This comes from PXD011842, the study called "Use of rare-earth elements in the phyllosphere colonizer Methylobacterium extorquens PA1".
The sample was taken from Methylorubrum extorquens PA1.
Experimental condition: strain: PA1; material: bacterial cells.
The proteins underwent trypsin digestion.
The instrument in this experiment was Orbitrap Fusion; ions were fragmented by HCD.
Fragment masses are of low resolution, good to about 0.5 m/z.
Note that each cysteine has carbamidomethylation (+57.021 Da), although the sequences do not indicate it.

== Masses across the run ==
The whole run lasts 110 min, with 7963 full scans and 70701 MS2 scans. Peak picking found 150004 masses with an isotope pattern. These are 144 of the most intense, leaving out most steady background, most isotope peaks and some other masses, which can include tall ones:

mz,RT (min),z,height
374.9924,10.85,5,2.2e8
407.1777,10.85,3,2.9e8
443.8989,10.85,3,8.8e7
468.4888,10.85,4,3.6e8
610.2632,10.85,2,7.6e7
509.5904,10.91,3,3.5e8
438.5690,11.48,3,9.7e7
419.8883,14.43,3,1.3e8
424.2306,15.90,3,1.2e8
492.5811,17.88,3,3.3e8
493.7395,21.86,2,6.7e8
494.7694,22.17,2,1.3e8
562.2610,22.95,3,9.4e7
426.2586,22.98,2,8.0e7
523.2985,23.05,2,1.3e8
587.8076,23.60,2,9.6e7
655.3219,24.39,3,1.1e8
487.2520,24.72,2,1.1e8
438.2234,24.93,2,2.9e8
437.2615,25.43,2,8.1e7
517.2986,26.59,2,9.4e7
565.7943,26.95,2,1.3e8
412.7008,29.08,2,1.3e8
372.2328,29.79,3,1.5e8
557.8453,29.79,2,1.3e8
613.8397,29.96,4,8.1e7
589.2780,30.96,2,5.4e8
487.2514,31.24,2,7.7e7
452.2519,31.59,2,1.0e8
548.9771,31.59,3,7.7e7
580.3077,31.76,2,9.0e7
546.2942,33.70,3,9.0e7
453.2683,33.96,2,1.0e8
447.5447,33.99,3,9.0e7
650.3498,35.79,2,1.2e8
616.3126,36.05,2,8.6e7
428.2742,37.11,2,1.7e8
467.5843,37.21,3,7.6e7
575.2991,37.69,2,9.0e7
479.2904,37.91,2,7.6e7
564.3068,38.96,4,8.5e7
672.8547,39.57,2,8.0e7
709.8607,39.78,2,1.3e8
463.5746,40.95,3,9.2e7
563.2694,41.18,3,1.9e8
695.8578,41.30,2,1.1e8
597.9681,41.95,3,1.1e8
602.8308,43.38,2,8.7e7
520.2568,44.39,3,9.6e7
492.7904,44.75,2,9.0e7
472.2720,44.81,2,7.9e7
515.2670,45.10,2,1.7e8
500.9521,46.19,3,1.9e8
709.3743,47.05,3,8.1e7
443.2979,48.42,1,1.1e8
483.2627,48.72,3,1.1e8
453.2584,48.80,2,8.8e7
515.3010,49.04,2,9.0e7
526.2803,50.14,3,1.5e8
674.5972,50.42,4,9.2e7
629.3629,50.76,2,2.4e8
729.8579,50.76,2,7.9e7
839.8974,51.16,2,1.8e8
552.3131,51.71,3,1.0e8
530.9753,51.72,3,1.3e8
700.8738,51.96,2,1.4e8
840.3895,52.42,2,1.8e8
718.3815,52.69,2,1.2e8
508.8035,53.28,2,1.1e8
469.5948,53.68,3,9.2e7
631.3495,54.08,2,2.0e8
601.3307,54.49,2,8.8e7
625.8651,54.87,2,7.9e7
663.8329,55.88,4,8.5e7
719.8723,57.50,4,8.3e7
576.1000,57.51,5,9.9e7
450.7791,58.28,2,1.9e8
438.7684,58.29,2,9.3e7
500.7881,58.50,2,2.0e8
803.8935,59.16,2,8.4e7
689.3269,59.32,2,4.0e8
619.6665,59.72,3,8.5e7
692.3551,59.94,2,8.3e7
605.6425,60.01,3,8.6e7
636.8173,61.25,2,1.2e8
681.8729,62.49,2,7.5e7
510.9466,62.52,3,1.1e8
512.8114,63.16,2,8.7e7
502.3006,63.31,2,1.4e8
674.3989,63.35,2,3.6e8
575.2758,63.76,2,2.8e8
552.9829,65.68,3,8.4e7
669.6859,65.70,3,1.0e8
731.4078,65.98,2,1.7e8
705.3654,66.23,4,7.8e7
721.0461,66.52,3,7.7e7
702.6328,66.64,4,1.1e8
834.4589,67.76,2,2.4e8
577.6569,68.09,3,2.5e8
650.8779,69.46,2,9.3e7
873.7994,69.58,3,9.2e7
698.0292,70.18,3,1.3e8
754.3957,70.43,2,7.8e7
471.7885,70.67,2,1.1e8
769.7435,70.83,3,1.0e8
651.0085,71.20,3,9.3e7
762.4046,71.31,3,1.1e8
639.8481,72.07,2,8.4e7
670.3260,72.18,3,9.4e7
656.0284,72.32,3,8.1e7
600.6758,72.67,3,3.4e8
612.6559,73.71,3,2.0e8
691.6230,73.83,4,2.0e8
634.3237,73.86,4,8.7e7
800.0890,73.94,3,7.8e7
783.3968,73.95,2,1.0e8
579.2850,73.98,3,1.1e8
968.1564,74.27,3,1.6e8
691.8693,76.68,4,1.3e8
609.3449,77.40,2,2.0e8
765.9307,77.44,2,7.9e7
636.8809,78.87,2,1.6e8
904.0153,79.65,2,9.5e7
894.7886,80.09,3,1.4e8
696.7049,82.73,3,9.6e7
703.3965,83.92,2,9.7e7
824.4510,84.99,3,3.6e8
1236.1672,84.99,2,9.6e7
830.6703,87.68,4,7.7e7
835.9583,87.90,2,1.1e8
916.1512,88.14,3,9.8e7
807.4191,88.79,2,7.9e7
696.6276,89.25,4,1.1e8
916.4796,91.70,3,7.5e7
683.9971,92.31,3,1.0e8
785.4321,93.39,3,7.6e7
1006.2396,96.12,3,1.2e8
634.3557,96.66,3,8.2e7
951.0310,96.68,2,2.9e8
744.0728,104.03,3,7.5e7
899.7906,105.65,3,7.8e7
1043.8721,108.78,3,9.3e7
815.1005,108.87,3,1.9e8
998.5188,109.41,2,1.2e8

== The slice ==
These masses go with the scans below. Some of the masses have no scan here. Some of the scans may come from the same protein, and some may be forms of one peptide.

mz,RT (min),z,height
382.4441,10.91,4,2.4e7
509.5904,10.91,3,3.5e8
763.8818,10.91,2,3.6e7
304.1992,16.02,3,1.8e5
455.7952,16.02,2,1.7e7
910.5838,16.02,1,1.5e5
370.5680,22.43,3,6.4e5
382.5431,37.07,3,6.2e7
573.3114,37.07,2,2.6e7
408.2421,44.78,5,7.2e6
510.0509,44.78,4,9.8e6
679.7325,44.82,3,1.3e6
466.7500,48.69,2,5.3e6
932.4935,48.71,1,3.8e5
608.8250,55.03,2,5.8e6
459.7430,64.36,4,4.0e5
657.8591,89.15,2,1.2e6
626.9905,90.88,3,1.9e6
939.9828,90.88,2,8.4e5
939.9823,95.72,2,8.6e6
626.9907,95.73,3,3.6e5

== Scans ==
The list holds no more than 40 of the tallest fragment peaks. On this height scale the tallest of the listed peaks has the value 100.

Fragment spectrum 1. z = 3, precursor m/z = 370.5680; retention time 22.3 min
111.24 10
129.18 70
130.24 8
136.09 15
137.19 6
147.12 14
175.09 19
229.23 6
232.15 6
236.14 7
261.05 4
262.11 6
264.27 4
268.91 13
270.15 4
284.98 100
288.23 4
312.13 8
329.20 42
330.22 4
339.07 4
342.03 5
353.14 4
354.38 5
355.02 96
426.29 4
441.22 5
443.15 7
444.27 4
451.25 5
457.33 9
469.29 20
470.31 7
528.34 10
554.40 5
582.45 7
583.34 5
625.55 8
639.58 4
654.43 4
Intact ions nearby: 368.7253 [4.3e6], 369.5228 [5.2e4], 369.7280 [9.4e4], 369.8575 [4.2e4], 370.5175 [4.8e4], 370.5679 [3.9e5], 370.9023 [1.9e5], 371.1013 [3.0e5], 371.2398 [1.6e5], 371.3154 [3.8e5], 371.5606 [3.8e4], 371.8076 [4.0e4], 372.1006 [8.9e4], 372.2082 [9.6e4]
Candidate: (carb)-RAVVLAKPGR (confidence 85%); anything else (confidence 15%)
Fragment annotation: 136.09 [b2^2], 175.09 [y1], 229.23 [y4^2], 232.15 [y2], 329.20 [y3], 451.25 [b4-18], 457.33 [y4], 469.29 [b4], 470.31 [b4 iso1], 528.34 [y5], 582.45 [b5]

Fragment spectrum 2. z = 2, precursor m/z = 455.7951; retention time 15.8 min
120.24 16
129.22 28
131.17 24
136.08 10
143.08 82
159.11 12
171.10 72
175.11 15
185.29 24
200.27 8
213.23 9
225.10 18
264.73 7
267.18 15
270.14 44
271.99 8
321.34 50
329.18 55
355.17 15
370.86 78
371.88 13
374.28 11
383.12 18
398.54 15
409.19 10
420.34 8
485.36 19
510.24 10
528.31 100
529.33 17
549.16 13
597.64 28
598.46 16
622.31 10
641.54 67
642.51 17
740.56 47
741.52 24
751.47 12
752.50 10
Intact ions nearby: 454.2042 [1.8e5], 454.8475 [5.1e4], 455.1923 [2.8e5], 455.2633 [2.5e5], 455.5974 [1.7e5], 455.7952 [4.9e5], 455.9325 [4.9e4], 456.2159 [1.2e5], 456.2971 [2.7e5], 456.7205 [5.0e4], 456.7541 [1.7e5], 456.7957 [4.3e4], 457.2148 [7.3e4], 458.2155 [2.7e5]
Against scan 1, this peptide measures about 199.11 Da lighter. Shared peaks include scan 1's y1, y3 and y5. Moved by the same mass: scan 1's b4 to 270.14 (b3 here), b5 to 383.12 (b4 here).
Candidate: AVVLAKPGR (confidence 99%)
Fragment annotation: 143.08 [a2], 171.10 [b2], 175.11 [y1], 264.73 [y5^2], 270.14 [b3], 321.34 [y6^2], 329.18 [y3], 370.86 [y7^2], 383.12 [b4], 420.34 [y8^2], 528.31 [y5], 529.33 [y5 iso1], 641.54 [y6], 642.51 [y6 iso1], 740.56 [y7], 741.52 [y7 iso1]

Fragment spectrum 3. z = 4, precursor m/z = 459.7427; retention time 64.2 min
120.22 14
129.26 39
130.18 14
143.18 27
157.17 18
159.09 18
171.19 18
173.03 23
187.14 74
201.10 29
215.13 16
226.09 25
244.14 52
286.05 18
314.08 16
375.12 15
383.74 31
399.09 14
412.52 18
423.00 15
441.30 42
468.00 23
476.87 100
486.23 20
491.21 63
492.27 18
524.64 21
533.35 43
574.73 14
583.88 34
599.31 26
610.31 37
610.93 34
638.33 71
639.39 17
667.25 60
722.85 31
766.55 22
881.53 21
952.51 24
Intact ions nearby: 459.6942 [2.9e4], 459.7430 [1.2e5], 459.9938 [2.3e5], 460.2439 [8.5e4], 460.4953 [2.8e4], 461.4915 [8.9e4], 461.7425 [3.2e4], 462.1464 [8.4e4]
Candidate: LGDAELATLADKFTQSR (confidence 99%)
Fragment annotation: 120.22 [immonium F], 143.18 [a2], 157.17 [y1-18], 171.19 [b2], 286.05 [b3], 441.30 [y7^2], 476.87 [y8^2], 486.23 [b5], 491.21 [y4], 492.27 [y4 iso1], 533.35 [y9^2], 583.88 [y10^2], 599.31 [b6], 638.33 [y5], 639.39 [y5 iso1], 766.55 [y6], 881.53 [y7], 952.51 [y8]

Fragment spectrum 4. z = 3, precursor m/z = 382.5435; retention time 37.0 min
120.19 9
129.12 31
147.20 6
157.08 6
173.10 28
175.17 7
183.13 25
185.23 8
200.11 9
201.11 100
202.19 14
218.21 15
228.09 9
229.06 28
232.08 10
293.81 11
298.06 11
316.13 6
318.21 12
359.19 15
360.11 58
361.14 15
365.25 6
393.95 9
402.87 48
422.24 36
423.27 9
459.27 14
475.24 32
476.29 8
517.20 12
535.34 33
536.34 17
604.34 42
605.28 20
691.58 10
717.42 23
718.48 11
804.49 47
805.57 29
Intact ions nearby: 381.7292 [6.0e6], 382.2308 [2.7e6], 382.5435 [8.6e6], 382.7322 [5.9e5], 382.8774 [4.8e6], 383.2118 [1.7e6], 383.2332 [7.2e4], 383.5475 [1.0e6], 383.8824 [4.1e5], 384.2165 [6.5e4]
Candidate: IDLSLEDKGR (confidence 99%)
Fragment annotation: 157.08 [y1-18], 175.17 [y1], 201.11 [a2], 229.06 [b2], 232.08 [y2], 293.81 [y5-18^2], 359.19 [y6^2], 360.11 [y3], 361.14 [y3 iso1], 393.95 [b7^2 or y7-18^2], 402.87 [y7^2], 459.27 [y8^2], 475.24 [y4], 476.29 [y4 iso1], 517.20 [y9^2], 604.34 [y5], 605.28 [y5 iso1], 717.42 [y6], 718.48 [y6 iso1], 804.49 [y7], 805.57 [y7 iso1]

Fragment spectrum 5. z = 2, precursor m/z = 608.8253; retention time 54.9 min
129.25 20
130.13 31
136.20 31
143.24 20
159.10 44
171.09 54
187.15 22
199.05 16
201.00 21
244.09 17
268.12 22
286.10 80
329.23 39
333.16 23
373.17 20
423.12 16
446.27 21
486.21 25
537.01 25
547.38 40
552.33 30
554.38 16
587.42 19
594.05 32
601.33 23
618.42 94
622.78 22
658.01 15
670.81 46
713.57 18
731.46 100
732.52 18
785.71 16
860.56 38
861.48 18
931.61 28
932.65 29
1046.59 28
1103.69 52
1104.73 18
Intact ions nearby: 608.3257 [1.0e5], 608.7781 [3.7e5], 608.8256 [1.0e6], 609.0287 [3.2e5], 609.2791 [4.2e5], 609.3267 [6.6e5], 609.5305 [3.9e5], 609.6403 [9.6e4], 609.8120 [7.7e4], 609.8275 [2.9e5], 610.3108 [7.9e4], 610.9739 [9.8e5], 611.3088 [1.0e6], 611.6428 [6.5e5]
Compared with scan 3, the neutral mass is about 619.31 Da lighter. The peaks in common include that scan's b2, b3 and b5. Moved by the same mass: scan 3's y8 to 333.16 (y3 here).
Candidate: LGDAELATLADK (confidence 99%)
Fragment annotation: 129.25 [y1-18], 143.24 [a2], 171.09 [b2], 244.09 [y2-18], 268.12 [b3-18], 286.10 [b3], 329.23 [a4], 333.16 [y3], 446.27 [y4], 486.21 [b5], 547.38 [y5], 552.33 [y11^2], 601.33 [y6-17], 618.42 [y6], 731.46 [y7], 732.52 [y7 iso1], 860.56 [y8], 861.48 [y8 iso1], 931.61 [y9], 1046.59 [y10], 1103.69 [y11], 1104.73 [y11 iso1]

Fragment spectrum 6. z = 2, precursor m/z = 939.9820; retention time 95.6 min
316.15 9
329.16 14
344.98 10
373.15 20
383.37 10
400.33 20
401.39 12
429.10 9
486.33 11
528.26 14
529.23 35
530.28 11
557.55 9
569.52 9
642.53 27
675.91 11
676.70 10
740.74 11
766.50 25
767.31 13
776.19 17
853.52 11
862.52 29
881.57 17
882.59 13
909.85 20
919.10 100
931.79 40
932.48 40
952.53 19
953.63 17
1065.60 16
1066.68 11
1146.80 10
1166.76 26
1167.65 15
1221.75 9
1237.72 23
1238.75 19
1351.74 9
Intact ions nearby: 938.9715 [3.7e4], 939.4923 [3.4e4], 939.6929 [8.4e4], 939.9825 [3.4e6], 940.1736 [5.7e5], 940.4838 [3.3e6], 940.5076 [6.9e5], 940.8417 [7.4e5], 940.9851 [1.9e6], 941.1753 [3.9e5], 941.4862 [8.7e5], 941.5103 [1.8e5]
Against scan 3, the neutral mass is about 43.01 Da heavier. Recurring here: scan 3's y6, y7 and y8. Moved by the same mass: that scan's b3 to 329.16, b5 to 529.23, b6 to 642.53.
Candidate: (carb)-LGDAELATLADKFTQSR (confidence 85%); anything else (confidence 15%)
Fragment annotation: 329.16 [b3], 400.33 [b4], 529.23 [b5], 530.28 [b5 iso1], 642.53 [b6], 675.91 [y12^2], 740.74 [y13^2], 766.50 [y6], 767.31 [y6 iso1], 776.19 [y14^2], 881.57 [y7], 952.53 [y8], 1065.60 [y9], 1066.68 [y9 iso1], 1166.76 [y10], 1167.65 [y10 iso1], 1237.72 [y11], 1238.75 [y11 iso1]

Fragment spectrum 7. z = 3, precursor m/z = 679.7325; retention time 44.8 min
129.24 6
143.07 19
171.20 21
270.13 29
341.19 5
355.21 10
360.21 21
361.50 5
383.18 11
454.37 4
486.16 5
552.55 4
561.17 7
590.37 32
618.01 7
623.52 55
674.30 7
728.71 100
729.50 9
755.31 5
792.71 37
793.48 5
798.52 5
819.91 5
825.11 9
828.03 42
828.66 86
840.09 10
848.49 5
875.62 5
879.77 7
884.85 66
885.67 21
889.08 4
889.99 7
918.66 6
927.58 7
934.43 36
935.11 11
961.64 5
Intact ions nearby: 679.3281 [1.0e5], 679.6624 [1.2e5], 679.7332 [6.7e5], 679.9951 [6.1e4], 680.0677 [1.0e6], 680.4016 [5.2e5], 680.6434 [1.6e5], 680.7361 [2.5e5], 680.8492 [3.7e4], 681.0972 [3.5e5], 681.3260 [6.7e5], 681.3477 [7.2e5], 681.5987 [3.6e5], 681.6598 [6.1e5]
Against scan 2, the neutral mass is about 1126.60 Da heavier. Shared peaks include that scan's b2, b3 and b4. Moved by the same mass, divided by the ion's charge: that scan's y5^2 to 828.03 (y15^2 here), y6^2 to 884.85 (y16^2 here), y7^2 to 934.43 (y17^2 here).
Candidate: AVVLAKPGRIDLSLEDKGR (confidence 90%)
Fragment annotation: 143.07 [a2], 171.20 [b2], 270.13 [b3], 355.21 [a4], 360.21 [y3], 383.18 [b4], 454.37 [b5], 486.16 [y13^3], 590.37 [y16^3], 623.52 [y17^3], 728.71 [y13^2], 792.71 [y14^2], 828.03 [y15^2], 884.85 [y16^2], 934.43 [y17^2]

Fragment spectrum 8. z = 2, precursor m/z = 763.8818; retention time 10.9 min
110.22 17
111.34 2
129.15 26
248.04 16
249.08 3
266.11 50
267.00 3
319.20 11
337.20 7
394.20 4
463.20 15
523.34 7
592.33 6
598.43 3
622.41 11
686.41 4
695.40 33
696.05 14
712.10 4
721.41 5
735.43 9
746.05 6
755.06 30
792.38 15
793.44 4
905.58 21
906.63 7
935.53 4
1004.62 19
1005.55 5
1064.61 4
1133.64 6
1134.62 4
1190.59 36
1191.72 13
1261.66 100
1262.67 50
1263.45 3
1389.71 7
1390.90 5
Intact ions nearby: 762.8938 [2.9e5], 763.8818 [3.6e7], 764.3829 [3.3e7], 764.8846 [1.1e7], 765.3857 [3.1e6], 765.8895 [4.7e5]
Candidate: HKAGEVIAEEGSSGR (confidence 99%)
Fragment annotation: 248.04 [b2-18], 266.11 [b2], 319.20 [y3 or b3-18], 337.20 [b3], 394.20 [b4], 463.20 [y5], 523.34 [b5], 592.33 [y6], 622.41 [b6], 686.41 [y14-18^2], 695.40 [y14^2], 721.41 [y7], 735.43 [b7], 755.06 [precursor-18^2], 792.38 [y8], 793.44 [y8 iso1], 905.58 [y9], 906.63 [y9 iso1], 935.53 [b9], 1004.62 [y10], 1005.55 [y10 iso1], 1064.61 [b10], 1133.64 [y11], 1134.62 [y11 iso1], 1190.59 [y12], 1191.72 [y12 iso1], 1261.66 [y13], 1262.67 [y13 iso1], 1389.71 [y14], 1390.90 [y14 iso1]

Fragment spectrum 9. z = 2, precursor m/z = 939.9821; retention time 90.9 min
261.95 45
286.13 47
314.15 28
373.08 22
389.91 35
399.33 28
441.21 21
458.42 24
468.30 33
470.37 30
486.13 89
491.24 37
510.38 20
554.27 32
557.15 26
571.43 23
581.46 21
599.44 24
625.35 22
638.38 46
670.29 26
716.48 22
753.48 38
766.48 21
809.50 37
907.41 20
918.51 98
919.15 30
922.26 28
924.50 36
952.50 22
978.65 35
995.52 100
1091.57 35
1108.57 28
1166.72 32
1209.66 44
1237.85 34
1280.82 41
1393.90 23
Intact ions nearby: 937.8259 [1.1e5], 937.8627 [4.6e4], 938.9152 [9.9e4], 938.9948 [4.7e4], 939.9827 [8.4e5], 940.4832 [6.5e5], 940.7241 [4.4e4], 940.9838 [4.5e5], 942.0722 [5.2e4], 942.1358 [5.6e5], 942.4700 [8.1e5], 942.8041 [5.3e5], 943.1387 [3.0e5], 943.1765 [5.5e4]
Compared with scan 3, this peptide measures about 43.01 Da heavier. The peaks in common include scan 3's b3, b5, b6, y4 and y5. Shifted by that mass: that scan's y6 to 809.50, y7 to 924.50, y8 to 995.52.
Candidate: LGDAELATLADK(carb)FTQSR (confidence 90%)
Fragment annotation: 286.13 [b3], 468.30 [b5-18], 486.13 [b5], 491.24 [y4], 571.43 [a6], 599.44 [b6], 638.38 [y5], 670.29 [b7], 809.50 [y6], 907.41 [y7-17], 924.50 [y7], 995.52 [y8], 1091.57 [y9-17], 1108.57 [y9], 1209.66 [y10], 1280.82 [y11], 1393.90 [y12]

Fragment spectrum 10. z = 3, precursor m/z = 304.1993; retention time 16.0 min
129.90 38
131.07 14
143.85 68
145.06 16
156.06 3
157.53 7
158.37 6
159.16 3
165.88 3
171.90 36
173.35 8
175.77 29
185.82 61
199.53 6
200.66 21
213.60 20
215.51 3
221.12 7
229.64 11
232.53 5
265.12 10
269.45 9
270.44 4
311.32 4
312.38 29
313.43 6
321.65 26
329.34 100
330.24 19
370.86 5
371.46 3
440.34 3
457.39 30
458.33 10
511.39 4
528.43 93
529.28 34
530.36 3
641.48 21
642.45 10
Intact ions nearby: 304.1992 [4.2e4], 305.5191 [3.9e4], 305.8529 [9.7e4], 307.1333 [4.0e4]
The same neutral mass as scan 2, in a different charge state and at about the same time. Shared peaks include scan 2's y3, y5, y5^2, y6, y6^2 and y7^2.
Candidate: AVVLAKPGR (confidence 99%)
Fragment annotation: 229.64 [y4^2], 265.12 [y5^2], 311.32 [y3-18], 321.65 [y6^2], 329.34 [y3], 370.86 [y7^2], 457.39 [y4], 458.33 [y4 iso1], 511.39 [y5-17], 528.43 [y5], 529.28 [y5 iso1], 641.48 [y6], 642.45 [y6 iso1]

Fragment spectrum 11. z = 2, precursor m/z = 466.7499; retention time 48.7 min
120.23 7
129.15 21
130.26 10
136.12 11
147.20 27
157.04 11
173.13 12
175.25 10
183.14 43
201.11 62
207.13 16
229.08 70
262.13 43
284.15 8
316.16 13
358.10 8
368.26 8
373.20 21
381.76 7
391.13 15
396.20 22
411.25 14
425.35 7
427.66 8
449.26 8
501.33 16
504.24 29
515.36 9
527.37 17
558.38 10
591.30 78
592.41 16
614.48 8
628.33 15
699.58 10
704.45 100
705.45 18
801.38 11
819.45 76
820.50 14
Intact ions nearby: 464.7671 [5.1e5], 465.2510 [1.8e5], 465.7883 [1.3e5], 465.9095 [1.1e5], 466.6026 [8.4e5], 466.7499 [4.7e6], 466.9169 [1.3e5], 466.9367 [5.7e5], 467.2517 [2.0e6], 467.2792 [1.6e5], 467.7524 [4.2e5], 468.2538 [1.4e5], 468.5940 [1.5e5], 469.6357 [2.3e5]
Against scan 4, the neutral mass is about 213.12 Da lighter. Recurring here: scan 4's b2. Shifted by that mass: that scan's y3 to 147.20 (y1 here), y4 to 262.13 (y2 here), y5 to 391.13 (y3 here), y6 to 504.24 (y4 here), y7 to 591.30 (y5 here).
Candidate: IDLSLEDK (confidence 99%)
Fragment annotation: 129.15 [y1-18], 147.20 [y1], 201.11 [a2], 229.08 [b2], 262.13 [y2], 373.20 [y3-18], 391.13 [y3], 411.25 [b4-18], 504.24 [y4], 591.30 [y5], 592.41 [y5 iso1], 704.45 [y6], 705.45 [y6 iso1], 801.38 [y7-18], 819.45 [y7], 820.50 [y7 iso1]

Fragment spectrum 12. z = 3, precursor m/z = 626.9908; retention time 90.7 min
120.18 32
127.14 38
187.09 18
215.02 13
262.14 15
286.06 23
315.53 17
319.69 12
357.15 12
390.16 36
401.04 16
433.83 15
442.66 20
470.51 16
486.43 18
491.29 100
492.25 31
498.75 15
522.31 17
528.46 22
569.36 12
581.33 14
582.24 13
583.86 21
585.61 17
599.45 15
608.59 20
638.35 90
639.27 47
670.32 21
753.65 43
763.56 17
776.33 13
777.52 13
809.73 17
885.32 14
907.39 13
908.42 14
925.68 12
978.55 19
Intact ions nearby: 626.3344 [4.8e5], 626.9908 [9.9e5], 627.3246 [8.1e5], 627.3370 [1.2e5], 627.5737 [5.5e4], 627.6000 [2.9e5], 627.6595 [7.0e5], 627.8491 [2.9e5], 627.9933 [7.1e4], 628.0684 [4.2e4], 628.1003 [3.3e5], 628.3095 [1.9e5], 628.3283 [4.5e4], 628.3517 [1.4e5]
The same neutral mass as scan 9, in a different charge state and at about the same time. Shared peaks include scan 9's b3, b6, b7, y4 and y5.
Candidate: LGDAELATLADK(carb)FTQSR (confidence 90%)
Fragment annotation: 120.18 [immonium F], 262.14 [y2], 286.06 [b3], 319.69 [y5^2], 357.15 [b4], 390.16 [y3], 433.83 [b9-18^2], 442.66 [b9^2], 491.29 [y4], 492.25 [y4 iso1], 498.75 [y8^2], 581.33 [b6-18], 599.45 [b6], 638.35 [y5], 639.27 [y5 iso1], 670.32 [b7], 809.73 [b15^2], 907.39 [y7-17]

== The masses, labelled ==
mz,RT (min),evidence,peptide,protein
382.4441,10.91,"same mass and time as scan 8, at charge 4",HKAGEVIAEEGSSGR,eshA
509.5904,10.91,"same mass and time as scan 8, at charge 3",HKAGEVIAEEGSSGR,eshA
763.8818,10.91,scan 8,HKAGEVIAEEGSSGR,eshA
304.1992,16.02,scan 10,AVVLAKPGR,eshA
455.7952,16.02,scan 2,AVVLAKPGR,eshA
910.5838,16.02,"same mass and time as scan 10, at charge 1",AVVLAKPGR,eshA
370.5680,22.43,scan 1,(carb)-RAVVLAKPGR,eshA
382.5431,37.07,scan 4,IDLSLEDKGR,eshA
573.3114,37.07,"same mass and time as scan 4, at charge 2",IDLSLEDKGR,eshA
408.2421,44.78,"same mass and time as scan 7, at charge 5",AVVLAKPGRIDLSLEDKGR,eshA
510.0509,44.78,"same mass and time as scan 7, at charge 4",AVVLAKPGRIDLSLEDKGR,eshA
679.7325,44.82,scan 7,AVVLAKPGRIDLSLEDKGR,eshA
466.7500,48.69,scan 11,IDLSLEDK,eshA
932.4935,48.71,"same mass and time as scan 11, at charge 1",IDLSLEDK,eshA
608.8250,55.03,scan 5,LGDAELATLADK,eshA
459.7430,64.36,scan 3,LGDAELATLADKFTQSR,eshA
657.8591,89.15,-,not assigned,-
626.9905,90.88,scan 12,LGDAELATLADK(carb)FTQSR,eshA
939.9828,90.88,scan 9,LGDAELATLADK(carb)FTQSR,eshA
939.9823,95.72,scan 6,(carb)-LGDAELATLADKFTQSR,eshA
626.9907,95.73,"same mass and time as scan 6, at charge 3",(carb)-LGDAELATLADKFTQSR,eshA

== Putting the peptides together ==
- Scans 1, 2, 3, 4, 5, 6, 7, 8, 9, 10, 11 and 12: 8 peptides of Cyclic nucleotide-binding domain-containing protein (eshA, A0A1P8QJB3, Methylorubrum extorquens). These scans cover residues 53-72 and 88-119 of its 463 residues.